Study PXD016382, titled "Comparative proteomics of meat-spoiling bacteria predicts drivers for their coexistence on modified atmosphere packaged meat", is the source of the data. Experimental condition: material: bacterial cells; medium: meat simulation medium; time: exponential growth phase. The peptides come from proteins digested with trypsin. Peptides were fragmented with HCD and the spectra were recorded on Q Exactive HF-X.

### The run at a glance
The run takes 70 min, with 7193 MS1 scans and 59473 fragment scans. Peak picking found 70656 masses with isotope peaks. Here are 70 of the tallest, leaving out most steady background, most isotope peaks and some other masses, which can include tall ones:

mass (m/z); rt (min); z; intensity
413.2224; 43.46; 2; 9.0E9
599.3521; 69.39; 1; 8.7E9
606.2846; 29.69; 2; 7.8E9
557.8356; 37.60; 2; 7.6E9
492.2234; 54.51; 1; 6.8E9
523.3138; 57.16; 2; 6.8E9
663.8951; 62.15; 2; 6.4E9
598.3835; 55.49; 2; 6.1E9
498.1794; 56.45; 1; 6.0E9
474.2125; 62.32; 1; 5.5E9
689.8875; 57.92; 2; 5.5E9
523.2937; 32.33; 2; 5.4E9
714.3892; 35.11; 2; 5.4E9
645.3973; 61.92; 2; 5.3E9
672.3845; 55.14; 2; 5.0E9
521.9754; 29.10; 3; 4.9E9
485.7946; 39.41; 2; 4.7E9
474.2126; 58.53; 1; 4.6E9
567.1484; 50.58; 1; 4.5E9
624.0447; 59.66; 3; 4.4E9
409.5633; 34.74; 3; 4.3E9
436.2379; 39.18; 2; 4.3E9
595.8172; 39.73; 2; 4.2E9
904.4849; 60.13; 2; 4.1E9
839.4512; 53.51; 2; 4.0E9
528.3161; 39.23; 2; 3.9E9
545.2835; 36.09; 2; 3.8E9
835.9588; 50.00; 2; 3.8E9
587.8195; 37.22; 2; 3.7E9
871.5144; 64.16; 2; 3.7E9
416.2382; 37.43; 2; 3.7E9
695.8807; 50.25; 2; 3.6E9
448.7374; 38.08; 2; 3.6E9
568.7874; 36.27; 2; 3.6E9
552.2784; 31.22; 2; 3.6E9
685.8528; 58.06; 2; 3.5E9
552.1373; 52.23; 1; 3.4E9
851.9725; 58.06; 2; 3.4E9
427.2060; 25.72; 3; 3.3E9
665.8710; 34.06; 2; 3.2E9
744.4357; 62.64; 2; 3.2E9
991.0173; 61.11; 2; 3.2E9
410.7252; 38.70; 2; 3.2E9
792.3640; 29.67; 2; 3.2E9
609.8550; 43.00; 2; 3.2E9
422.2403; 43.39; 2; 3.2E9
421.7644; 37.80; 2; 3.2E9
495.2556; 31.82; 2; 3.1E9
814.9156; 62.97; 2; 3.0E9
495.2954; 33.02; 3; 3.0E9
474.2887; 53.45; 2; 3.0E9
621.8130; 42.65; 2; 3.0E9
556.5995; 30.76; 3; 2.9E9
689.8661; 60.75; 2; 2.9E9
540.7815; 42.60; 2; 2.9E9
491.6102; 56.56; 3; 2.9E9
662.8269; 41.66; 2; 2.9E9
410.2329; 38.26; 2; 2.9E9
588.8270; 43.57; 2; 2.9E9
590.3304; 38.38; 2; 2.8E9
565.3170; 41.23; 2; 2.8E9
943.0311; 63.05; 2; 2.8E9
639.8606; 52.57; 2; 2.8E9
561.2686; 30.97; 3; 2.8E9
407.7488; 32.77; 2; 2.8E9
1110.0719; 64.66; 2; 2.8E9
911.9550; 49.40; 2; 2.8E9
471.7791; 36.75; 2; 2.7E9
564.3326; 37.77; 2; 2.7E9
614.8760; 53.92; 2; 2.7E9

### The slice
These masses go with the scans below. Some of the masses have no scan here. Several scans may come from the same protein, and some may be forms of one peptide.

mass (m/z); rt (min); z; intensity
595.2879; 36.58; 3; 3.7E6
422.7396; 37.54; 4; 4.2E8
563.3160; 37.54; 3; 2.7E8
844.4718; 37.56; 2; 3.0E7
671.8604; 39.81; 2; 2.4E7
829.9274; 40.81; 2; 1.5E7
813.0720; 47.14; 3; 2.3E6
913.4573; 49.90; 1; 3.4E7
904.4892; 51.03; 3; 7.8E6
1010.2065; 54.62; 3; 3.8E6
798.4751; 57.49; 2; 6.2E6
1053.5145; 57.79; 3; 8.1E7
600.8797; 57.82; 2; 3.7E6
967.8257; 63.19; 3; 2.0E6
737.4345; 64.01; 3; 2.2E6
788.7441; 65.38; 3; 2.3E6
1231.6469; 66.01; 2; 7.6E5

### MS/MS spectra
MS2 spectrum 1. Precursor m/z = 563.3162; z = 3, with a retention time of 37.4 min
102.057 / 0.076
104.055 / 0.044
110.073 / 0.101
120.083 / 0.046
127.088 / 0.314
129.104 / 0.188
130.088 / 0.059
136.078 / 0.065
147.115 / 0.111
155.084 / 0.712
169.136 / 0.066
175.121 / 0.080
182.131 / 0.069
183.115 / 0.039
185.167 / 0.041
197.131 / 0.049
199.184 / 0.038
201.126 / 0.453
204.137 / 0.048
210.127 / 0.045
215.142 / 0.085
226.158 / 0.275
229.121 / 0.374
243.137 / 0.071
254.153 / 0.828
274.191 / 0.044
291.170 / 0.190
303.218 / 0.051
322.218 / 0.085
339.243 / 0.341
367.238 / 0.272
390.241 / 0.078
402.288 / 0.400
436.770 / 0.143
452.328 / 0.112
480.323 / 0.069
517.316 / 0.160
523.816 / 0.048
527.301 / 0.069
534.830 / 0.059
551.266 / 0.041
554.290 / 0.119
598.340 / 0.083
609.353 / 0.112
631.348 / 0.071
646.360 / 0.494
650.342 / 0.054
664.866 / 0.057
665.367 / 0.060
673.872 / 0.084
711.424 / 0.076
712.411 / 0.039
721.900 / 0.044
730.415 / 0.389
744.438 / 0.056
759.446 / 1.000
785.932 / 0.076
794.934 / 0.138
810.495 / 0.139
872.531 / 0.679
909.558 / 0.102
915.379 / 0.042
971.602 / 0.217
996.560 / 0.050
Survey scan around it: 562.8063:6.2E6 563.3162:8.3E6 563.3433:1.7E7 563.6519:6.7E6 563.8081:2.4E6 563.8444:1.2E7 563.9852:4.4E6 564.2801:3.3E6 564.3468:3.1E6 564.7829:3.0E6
Fragment ions: E immonium 102.06; H immonium 110.07; y1-H2O 129.10; y1-NH3 130.09; y1 147.12; a2 201.13; y2 204.14; b2 229.12; y3 291.17; y4 390.24; y10++ 523.82; y5 527.30; y6 598.34; y12++ 609.35; y13-H2O++ 664.87; y13-H2O++ 13C 665.37; y13++ 673.87; y7 711.42; y14-NH3++ 721.90; y14++ 730.42; y15-H2O++ 785.93; y15++ 794.93; y8 810.50; y9 909.56
ID: VELENGHVVLAHVSGK (0.99)
Protein: Translation initiation factor IF-1 (infA, A0A2R7ZU24)

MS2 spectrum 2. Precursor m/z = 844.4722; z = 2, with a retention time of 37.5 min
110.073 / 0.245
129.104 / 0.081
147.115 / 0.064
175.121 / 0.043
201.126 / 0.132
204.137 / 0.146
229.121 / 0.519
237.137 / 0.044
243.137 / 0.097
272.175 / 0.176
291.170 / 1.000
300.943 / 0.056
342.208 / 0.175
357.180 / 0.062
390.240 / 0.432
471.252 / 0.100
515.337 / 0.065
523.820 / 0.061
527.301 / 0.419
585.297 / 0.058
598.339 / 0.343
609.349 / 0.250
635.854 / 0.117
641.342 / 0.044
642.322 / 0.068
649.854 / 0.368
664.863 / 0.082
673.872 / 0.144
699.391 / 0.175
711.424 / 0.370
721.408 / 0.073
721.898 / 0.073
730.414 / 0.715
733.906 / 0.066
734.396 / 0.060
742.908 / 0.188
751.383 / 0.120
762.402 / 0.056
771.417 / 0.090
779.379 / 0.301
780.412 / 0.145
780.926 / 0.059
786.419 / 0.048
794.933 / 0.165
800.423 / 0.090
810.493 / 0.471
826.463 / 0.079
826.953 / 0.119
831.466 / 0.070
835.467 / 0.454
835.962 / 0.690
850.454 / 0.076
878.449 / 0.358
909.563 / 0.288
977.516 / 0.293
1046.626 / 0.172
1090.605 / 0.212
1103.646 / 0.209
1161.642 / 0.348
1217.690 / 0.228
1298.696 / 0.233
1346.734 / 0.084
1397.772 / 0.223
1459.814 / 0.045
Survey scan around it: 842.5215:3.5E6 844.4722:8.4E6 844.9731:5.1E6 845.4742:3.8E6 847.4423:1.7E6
Same neutral mass as scan 1, at another charge and at about the same time. Recurring here: that scan's y7, y8, y9, y10++, y12++, y13++, y14++ and y15++.
Fragment ions: H immonium 110.07; y1-H2O 129.10; y1 147.12; a2 201.13; y2 204.14; b2 229.12; int. HV 237.14; int. EL 243.14; y3 291.17; b3 342.21; int. LEN 357.18; y4 390.24; b4 471.25; y10++ 523.82; y5 527.30; b5 585.30; y6 598.34; y12++ 609.35; b12-NH3++ 641.34; b6 642.32; b12++ 649.85; y13-H2O++ 664.86; y13++ 673.87; b13++ 699.39; y7 711.42; y14-H2O++ 721.41; y14-NH3++ 721.90; y14++ 730.41; b14-H2O++ 733.91; b14-NH3++ 734.40; b14++ 742.91; a7 751.38; b15++ 771.42; b7 779.38; y15-NH3++ 786.42; y15++ 794.93; y8 810.49; prec-H2O++ 835.47; prec-NH3++ 835.96; a8 850.45; b8 878.45; y9 909.56; b9 977.52; y10 1046.63; b10 1090.61; y11 1103.65; b11 1161.64; y12 1217.69; b12 1298.70; y13 1346.73; b13 1397.77; y14 1459.81
ID: VELENGHVVLAHVSGK (0.99)
Protein: Translation initiation factor IF-1 (infA, A0A2R7ZU24)

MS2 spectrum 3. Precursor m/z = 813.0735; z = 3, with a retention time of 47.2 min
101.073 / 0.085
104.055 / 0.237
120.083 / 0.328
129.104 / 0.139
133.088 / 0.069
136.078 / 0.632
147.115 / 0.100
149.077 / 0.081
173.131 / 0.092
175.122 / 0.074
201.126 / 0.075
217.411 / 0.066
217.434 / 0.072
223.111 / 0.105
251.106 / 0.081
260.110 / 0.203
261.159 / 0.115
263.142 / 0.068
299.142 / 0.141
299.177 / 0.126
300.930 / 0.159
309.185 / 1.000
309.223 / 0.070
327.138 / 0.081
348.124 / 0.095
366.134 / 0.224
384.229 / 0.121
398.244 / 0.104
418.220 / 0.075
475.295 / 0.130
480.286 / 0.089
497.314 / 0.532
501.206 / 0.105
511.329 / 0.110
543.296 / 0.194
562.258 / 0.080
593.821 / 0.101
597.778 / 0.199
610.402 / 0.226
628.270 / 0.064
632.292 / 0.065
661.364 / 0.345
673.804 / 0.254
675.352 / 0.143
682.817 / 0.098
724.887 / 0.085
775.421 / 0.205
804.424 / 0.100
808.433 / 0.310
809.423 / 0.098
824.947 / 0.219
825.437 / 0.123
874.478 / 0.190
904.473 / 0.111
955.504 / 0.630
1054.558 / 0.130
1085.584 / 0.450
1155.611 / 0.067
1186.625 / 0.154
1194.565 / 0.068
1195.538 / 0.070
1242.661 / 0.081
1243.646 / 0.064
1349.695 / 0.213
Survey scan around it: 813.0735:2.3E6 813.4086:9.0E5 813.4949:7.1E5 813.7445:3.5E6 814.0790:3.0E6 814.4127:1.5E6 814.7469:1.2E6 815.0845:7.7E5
Fragment ions: Q immonium 101.07; M immonium 104.06; F immonium 120.08; y1-H2O 129.10; y1 147.12; b2 260.11; y2 261.16; y4 475.30; b10++ 562.26; b11++ 597.78; b12-H2O++ 632.29; y6 661.36; b13-H2O++ 682.82; y7 808.43; y8 955.50; y10 1155.61; y11 1242.66
ID: MQQQVHQADGASTVFFGETLNK with an M+1 precursor (0.99)
Protein: 3-dehydroquinate synthase domain-containing protein (CKN69_10450, A0A7Z8CZ49)

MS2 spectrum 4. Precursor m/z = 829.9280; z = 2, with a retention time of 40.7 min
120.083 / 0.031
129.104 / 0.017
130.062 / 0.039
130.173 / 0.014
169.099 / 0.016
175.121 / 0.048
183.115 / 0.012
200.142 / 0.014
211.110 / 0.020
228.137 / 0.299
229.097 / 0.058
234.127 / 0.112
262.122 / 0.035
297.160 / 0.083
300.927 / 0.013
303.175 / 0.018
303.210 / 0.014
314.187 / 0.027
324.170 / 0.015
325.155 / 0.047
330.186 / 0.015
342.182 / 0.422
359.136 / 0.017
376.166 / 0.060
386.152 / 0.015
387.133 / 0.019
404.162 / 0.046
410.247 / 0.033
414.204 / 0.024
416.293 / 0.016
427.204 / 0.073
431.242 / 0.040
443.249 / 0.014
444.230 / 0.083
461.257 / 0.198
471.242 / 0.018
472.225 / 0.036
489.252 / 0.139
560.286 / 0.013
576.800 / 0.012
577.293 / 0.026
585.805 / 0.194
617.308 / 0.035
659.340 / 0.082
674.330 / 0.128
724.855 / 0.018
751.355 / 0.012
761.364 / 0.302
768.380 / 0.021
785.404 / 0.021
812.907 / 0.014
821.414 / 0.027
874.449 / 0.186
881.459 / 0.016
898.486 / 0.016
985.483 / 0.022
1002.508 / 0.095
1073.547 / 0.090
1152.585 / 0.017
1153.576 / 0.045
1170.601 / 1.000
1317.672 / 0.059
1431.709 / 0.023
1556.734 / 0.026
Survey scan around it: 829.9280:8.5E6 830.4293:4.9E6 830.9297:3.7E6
Fragment ions: F immonium 120.08; int. PA 169.10; y1 175.12; a2 200.14; b2-NH3 211.11; b2 228.14; int. NN 229.10; int. NF-CO 234.13; int. NF 262.12; int. PAQ 297.16; a3 314.19; b3-H2O 324.17; b3-NH3 325.16; b3 342.18; int. NNF 376.17; int. PAQL 410.25; y3 431.24; int. FPAQ 444.23; a4 461.26; b4-H2O 471.24; b4-NH3 472.23; b4 489.25; y4 560.29; y11-H2O++ 576.80; y11-NH3++ 577.29; y11++ 585.81; y5 617.31; y12++ 659.34; y6 674.33; y7 761.36; b7-NH3 768.38; b7 785.40; prec-NH3++ 821.41; y8 874.45; b8-NH3 881.46; b8 898.49; y9-NH3 985.48; y9 1002.51; y10 1073.55; y11-H2O 1152.59; y11-NH3 1153.58; y11 1170.60; y12 1317.67; y13 1431.71
ID: LNNFPAQLSGGEQQR (0.99)
Protein: ABC transporter ATP-binding protein (MX635_03455, A0AAW8R8Q8)

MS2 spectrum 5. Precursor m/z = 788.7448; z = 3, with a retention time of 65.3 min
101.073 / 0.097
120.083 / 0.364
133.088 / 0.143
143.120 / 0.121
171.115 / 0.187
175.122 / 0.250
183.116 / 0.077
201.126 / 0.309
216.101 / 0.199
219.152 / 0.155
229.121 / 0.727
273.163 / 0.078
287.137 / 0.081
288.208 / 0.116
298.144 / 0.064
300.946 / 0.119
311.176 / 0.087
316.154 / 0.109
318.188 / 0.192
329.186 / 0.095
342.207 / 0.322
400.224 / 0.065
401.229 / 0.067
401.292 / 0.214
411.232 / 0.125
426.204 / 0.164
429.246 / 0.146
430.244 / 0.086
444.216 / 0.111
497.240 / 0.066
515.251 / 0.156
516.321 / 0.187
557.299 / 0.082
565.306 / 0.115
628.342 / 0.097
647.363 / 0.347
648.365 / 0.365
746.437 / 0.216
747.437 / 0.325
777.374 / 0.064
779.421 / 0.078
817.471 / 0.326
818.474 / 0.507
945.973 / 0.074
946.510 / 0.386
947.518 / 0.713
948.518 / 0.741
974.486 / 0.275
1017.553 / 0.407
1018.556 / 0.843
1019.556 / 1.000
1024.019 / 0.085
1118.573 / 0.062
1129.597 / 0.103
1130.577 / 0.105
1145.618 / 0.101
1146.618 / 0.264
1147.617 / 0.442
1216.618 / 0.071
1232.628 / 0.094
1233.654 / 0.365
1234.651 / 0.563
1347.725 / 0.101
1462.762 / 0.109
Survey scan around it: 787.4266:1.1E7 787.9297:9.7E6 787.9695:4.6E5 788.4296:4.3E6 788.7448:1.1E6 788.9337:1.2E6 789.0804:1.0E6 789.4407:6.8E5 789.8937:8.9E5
Fragment ions: F immonium 120.08; a2 143.12; b2 171.12; b3 318.19; y6 777.37; b8 817.47; y15++ 945.97; b9 946.51; y16++ 974.49; y17++ 1024.02; y9 1118.57
ID: VAFVGPFVEYHDLLGNWSWK (0.90)
Protein: beta-glucosidase (CKN69_05180, A0A7Z8D0C9)
Likely interfering peptide: IDLSQAEAVMDLIR (2+), giving y1 175.12; b2 229.12; y2 288.21; b3 342.21; y3 401.29; y4 516.32; b5 557.30; y5 647.36; y6 746.44; y9 1017.55; y10 1145.62

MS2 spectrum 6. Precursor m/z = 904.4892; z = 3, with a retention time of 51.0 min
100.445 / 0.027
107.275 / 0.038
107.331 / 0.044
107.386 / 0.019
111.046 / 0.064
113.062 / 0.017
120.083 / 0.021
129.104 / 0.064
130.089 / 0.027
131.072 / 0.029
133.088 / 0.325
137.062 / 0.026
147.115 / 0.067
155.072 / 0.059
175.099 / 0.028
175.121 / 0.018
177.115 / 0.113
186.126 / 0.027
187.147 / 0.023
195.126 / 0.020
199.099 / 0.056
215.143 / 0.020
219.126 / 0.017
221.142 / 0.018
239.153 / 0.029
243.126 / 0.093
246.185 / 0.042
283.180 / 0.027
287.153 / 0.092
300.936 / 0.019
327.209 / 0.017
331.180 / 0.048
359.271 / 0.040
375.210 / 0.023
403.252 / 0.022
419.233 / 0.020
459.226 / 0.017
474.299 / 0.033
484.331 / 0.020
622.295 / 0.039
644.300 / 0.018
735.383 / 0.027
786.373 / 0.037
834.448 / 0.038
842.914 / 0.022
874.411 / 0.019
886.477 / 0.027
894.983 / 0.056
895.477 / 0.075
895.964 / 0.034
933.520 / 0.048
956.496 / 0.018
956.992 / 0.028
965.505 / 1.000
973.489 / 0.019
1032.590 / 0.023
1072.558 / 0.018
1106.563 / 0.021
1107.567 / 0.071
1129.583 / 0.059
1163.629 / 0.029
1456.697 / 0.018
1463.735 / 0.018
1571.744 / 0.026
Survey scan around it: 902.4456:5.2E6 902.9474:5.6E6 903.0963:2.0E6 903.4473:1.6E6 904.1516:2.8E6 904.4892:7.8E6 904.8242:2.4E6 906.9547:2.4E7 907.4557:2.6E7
Fragment ions: no assignments
ID: no peptide assigned

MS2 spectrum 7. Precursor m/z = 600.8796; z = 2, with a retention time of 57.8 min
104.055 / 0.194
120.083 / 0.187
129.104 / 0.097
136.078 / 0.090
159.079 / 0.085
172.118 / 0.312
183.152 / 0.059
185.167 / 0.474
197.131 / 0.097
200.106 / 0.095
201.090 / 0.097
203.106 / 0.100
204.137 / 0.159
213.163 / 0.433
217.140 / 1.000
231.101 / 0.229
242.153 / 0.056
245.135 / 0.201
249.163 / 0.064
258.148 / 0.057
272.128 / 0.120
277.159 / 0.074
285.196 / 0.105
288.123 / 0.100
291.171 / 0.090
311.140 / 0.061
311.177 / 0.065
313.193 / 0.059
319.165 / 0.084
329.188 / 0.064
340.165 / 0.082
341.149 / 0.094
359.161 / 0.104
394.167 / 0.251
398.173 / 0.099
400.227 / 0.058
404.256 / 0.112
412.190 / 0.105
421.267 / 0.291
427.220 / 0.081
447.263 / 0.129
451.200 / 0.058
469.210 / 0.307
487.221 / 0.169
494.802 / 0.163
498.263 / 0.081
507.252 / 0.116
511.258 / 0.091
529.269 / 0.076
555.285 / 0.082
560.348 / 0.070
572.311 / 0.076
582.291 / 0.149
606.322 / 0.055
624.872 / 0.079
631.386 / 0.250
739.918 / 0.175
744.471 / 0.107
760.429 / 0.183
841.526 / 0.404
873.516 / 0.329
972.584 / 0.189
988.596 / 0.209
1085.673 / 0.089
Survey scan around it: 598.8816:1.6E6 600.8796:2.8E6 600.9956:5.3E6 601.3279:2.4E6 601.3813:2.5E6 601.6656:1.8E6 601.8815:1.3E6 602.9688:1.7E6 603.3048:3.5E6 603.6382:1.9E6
Fragment ions: F immonium 120.08; y1-H2O 129.10; a2 185.17; b2 213.16; y3-H2O 285.20; int. TLN-H2O 311.18; int. TLN 329.19; y4-NH3 400.23; y8++ 421.27; y9++ 494.80; y6 631.39; y7 744.47; y8 841.53; y9 988.60
ID: VIFPLTLNGVK (0.85)
Protein: ABC transporter permease (MX635_01095, A0AAW8R6E2)

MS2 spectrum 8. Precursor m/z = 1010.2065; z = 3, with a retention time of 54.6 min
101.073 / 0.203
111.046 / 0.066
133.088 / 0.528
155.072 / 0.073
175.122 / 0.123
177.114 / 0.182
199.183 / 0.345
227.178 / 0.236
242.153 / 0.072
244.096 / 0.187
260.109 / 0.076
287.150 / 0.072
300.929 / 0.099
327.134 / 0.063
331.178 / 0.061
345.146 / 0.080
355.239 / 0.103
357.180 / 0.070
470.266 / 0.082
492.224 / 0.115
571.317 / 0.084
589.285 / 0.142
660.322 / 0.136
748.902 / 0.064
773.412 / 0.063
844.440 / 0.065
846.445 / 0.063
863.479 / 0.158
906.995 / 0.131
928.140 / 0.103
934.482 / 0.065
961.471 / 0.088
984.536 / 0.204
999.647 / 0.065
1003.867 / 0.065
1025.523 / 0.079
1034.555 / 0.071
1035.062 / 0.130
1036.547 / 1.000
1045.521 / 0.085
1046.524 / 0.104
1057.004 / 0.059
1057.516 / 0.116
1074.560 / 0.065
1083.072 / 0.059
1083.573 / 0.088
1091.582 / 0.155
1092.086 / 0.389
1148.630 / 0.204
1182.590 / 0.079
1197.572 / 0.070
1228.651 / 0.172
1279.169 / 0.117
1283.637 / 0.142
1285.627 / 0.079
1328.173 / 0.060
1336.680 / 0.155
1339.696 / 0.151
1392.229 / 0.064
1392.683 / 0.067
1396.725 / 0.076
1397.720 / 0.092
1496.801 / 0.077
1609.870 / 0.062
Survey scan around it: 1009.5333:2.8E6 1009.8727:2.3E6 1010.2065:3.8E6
Fragment ions: Q immonium 101.07; y1 175.12; a2 199.18; b2 227.18; int. QDT-H2O 327.13; int. QDT 345.15; b3 355.24; int. LQD 357.18; b4 470.27; y4 492.22; b5 571.32; y5 589.29; y6 660.32; y7 773.41; b7 844.44; prec-NH3+++ 1003.87; y20++ 1034.56; y20++ 13C 1035.06; y10 1045.52; y10 13C 1046.52; y21-H2O++ 1083.07; b20-NH3++ 1083.57; b20++ 1092.09; y22++ 1148.63; y11 1182.59; y23++ 1228.65; y24++ 1279.17; y12 1283.64; y25-NH3++ 1328.17; y25++ 1336.68; y13 1396.73; y13 13C 1397.72
ID: LLQDTC[+57.0215]IN[+0.9840]TGTTVIVITHNSAIAPMADR with an M+2 precursor (0.70) or LLQDTC[+57.0215]INTGTTVIVITHNSAIAPMADR with an M+3 precursor (0.20)
The extra dalton could be deamidation or an isotope peak.
Protein: ABC transporter ATP-binding protein (MX635_03455, A0AAW8R8Q8)

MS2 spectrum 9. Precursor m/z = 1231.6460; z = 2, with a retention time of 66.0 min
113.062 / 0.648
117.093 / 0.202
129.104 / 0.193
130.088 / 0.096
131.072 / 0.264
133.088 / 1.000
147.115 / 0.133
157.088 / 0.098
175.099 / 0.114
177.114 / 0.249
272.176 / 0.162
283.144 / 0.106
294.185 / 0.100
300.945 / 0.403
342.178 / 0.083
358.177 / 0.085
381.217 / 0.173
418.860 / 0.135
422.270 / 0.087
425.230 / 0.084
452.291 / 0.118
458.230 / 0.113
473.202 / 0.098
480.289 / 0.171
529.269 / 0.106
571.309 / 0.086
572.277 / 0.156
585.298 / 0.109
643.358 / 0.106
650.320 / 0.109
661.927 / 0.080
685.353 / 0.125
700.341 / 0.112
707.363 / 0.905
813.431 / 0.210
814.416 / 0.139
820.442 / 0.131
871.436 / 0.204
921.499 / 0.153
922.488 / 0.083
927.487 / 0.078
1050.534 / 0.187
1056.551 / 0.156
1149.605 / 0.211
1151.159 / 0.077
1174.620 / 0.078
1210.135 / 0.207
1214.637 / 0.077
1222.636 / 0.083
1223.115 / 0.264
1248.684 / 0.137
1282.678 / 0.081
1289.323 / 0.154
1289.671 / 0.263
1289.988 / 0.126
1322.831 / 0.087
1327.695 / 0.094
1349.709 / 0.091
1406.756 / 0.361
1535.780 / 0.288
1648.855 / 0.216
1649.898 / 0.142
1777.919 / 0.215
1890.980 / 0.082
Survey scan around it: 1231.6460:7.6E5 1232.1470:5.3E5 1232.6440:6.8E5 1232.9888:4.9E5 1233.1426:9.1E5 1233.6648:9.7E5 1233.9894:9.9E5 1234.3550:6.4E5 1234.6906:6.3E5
Fragment ions: y1-H2O 129.10; y1-NH3 130.09; y1 147.12; int. PNA 283.14; y2 294.19; b3 358.18; y3 425.23; int. KDDV 458.23; b4 473.20; b5 572.28; b6 685.35; y6 707.36; b7 814.42; y7 820.44; y8 921.50; b8 927.49; y9 1050.53; b9 1056.55; y10 1149.61; y21++ 1174.62; prec-H2O++ 1222.64; prec-NH3++ 1223.12; y11 1248.68; y12 1349.71; y13 1406.76; y14 1535.78; y15 1648.86; y16 1777.92; y17 1890.98
ID: [+43.0058]-AKDDVIEIEGTVVETLPNAMFK (0.90)
Protein: Translation initiation factor IF-1 (infA, A0A2R7ZU24)

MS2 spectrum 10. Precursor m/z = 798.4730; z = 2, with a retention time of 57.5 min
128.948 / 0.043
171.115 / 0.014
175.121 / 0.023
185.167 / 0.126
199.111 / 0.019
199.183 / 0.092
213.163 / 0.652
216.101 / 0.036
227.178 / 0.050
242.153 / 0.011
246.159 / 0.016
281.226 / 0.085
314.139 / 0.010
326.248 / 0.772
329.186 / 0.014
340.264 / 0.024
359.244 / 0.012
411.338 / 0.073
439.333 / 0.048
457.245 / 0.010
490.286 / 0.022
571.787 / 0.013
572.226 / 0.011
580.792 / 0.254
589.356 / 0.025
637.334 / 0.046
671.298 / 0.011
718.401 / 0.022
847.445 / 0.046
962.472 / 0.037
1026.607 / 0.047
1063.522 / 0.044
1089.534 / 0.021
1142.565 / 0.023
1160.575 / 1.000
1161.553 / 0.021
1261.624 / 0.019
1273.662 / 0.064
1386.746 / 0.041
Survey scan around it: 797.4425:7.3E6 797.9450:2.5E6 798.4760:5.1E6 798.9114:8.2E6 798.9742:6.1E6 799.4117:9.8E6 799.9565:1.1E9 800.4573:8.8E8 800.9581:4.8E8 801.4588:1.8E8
Fragment ions: y1 175.12; b2 216.10; b3 329.19; b4 457.25; y9 1026.61
ID: TNIQLPDAQLTLLR (0.90)
Protein: beta-glucosidase (CKN69_05180, A0A7Z8D0C9)

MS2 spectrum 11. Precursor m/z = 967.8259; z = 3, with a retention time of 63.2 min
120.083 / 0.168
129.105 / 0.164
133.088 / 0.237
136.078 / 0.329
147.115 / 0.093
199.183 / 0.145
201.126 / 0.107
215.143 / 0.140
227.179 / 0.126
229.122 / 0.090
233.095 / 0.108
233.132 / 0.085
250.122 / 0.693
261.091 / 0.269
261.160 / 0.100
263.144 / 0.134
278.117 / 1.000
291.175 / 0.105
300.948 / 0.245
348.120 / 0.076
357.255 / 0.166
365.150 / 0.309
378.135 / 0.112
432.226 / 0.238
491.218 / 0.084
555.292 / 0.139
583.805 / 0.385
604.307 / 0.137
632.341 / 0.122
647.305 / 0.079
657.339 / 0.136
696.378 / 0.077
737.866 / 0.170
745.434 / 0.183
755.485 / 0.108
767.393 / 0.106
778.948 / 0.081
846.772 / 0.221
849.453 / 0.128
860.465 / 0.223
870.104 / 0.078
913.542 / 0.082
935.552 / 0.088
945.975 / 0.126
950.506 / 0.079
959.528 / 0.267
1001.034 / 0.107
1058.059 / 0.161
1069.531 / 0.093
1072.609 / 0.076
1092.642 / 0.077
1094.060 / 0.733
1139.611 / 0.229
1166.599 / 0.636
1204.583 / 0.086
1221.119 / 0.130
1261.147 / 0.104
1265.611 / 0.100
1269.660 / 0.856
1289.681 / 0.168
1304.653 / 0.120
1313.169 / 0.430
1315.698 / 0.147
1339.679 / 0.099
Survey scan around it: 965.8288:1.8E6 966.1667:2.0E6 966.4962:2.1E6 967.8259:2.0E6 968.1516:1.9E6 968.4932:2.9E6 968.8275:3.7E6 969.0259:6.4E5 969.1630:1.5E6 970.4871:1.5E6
Fragment ions: F immonium 120.08; y1-H2O 129.11; Y immonium 136.08; y1 147.12; y3 357.26; y11++ 583.81; y12++ 657.34; b14++ 737.87; y8 849.45; y11 1166.60; b11 1204.58
ID: DKGPESGWLYAVNGLFPGYGANSYPLK with an M+1 precursor (0.80) or DKGPESGWLYAVN[+0.9840]GLFPGYGANSYPLK (0.10)
The extra dalton could be deamidation or an isotope peak.
Protein: Transcobalamin-like C-terminal domain-containing protein (CKN69_09145, A0A7Z8CZQ8)

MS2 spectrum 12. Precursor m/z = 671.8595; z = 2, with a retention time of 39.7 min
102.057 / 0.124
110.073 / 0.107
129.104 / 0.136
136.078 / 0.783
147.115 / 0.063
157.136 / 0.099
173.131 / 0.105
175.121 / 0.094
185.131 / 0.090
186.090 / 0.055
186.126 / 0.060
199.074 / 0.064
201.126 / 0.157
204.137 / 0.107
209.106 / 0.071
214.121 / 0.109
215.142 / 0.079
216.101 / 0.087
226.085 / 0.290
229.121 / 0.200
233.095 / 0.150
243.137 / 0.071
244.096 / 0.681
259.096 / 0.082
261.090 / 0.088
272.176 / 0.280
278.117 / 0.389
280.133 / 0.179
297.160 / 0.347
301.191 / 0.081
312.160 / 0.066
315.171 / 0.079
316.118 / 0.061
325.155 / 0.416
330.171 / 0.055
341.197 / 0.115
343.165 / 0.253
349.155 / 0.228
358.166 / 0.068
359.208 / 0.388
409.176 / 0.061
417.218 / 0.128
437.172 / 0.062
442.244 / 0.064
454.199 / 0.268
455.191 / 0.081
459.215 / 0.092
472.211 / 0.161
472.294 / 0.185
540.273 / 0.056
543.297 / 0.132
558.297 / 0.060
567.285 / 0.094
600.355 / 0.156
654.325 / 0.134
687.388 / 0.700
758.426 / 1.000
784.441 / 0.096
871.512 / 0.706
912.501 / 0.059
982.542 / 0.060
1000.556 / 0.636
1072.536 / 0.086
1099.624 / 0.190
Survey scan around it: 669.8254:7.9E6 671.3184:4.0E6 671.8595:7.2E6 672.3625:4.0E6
Fragment ions: a1 102.06; int. LA-CO 157.14; int. IS-CO 173.13; y1 175.12; int. LA 185.13; int. NV-CO 186.13; int. IS 201.13; int. NV 214.12; int. EL-CO 215.14; a2 216.10; b2-H2O 226.09; int. VE 229.12; int. EL 243.14; b2 244.10; y2 272.18; a3 315.17; b3-H2O 325.16; y3-H2O 341.20; b3 343.17; y3 359.21; b4-H2O 454.20; b4 472.21; y4 472.29; b5-H2O 567.29; y5 600.36; y6 687.39; y7 758.43; y8 871.51; y9-H2O 982.54; y9 1000.56; y10 1099.62
ID: ENVELASQISPR (0.99)
Protein: ABC transporter ATP-binding protein (MX635_03455, A0AAW8R8Q8)
Likely interfering peptide: YNAIEGEYC[+57.0215]QIQTTHGK (3+), giving y1 147.12; y2 204.14; b2 278.12; b3 349.16; y4 442.24; y5 543.30; y7 784.44; y8 912.50; y9 1072.54

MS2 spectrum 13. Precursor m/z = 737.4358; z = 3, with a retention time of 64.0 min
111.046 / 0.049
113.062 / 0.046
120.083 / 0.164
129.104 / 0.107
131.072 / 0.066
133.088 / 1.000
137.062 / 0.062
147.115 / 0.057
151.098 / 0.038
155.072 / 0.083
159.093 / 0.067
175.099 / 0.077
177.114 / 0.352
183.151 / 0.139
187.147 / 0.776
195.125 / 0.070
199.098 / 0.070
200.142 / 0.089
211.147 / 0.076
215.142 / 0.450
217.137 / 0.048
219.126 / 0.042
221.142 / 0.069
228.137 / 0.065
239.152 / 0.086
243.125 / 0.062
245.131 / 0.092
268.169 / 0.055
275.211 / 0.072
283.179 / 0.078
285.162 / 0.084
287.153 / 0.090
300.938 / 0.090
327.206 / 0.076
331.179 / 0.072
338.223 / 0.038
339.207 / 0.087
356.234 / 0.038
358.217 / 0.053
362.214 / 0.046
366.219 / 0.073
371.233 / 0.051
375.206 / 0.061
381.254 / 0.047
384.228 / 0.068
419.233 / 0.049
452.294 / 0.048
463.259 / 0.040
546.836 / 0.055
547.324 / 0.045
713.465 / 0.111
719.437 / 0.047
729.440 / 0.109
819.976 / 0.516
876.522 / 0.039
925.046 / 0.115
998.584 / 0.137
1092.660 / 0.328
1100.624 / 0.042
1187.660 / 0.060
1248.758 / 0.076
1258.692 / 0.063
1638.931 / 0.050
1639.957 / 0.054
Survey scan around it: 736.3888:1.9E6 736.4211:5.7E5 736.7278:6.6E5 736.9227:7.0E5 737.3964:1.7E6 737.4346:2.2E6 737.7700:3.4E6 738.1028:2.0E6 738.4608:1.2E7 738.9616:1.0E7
Fragment ions: F immonium 120.08; y1-H2O 129.10; y1 147.12; W immonium 159.09; int. PI-CO 183.15; a2 187.15; int. PI 211.15; b2 215.14; int. FP-CO 217.14; int. FP 245.13; int. PLG 268.17; y2 275.21; int. IFP 358.22; b3 362.21; int. IPLG 381.25; int. PLGLA 452.29; y6 713.47; y15++ 819.98; y16++ 876.52; y17++ 925.05; y18++ 998.58; b11-H2O 1092.66; y9 1100.62; y10 1187.66; y11 1258.69; y15 1638.93
ID: TIFPIPLGLASSWNPELVKK (0.99)
Protein: beta-glucosidase (CKN69_05180, A0A7Z8D0C9)

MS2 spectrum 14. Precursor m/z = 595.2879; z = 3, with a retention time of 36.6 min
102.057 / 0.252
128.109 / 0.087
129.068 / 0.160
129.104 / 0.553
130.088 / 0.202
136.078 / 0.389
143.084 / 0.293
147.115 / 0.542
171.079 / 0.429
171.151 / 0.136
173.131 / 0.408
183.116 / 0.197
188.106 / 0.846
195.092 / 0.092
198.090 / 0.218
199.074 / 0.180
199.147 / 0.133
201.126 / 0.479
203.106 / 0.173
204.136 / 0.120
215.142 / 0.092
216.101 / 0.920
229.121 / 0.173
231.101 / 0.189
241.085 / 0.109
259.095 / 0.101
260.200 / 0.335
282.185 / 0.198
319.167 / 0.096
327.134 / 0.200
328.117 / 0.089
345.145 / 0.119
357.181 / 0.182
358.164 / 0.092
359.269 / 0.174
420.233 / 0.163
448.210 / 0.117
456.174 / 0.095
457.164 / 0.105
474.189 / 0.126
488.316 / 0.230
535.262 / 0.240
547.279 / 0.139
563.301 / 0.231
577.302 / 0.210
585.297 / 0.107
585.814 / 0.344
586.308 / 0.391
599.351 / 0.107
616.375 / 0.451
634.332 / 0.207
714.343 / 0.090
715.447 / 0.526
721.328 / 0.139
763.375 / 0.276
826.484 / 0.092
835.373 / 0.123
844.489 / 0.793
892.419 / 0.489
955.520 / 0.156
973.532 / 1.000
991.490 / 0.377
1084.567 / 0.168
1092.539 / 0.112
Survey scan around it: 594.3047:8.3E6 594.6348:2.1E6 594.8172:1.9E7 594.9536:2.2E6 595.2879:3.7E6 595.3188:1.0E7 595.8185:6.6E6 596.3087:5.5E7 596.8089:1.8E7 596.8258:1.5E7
Fragment ions: no assignments
ID: no reliable match

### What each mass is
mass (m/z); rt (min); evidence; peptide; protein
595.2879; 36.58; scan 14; unassigned; -
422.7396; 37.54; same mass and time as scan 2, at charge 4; VELENGHVVLAHVSGK; infA
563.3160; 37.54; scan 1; VELENGHVVLAHVSGK; infA
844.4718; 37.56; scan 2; VELENGHVVLAHVSGK; infA
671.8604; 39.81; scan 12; ENVELASQISPR; ABC transporter ATP-binding protein (A0AAW8R8Q8)
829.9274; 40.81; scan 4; LNNFPAQLSGGEQQR; ABC transporter ATP-binding protein (A0AAW8R8Q8)
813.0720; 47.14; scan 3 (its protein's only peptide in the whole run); MQQQVHQADGASTVFFGETLNK with an M+1 precursor; 3-dehydroquinate synthase domain-containing protein (A0A7Z8CZ49) (rests on one peptide)
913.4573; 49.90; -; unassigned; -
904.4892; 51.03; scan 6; unassigned; -
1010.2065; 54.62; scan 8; LLQDTC[+57.0215]IN[+0.9840]TGTTVIVITHNSAIAPMADR with an M+2 precursor (uncertain); ABC transporter ATP-binding protein (A0AAW8R8Q8)
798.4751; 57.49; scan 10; TNIQLPDAQLTLLR; beta-glucosidase (A0A7Z8D0C9)
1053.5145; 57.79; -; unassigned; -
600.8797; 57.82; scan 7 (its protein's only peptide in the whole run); VIFPLTLNGVK; ABC transporter permease (A0AAW8R6E2) (rests on one peptide)
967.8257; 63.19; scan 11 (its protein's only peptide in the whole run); DKGPESGWLYAVNGLFPGYGANSYPLK with an M+1 precursor (uncertain); Transcobalamin-like C-terminal domain-containing protein (A0A7Z8CZQ8) (rests on one peptide)
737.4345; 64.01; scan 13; TIFPIPLGLASSWNPELVKK; beta-glucosidase (A0A7Z8D0C9)
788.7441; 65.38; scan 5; VAFVGPFVEYHDLLGNWSWK; beta-glucosidase (A0A7Z8D0C9)
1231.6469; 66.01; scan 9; [+43.0058]-AKDDVIEIEGTVVETLPNAMFK; infA

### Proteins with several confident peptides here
- Scans 1, 2 and 9: 2 peptides of Translation initiation factor IF-1 (infA, A0A2R7ZU24). These scans cover residues 2-39 of its 72 residues.
- Scans 4, 8 and 12: 3 peptides of ABC transporter ATP-binding protein (MX635_03455, A0AAW8R8Q8). These scans cover residues 104-115, 132-146 and 180-207 of its 233 residues.
- Scans 5, 10 and 13: 3 peptides of beta-glucosidase (CKN69_05180, A0A7Z8D0C9). These scans cover residues 95-114, 387-406 and 473-486 of its 717 residues.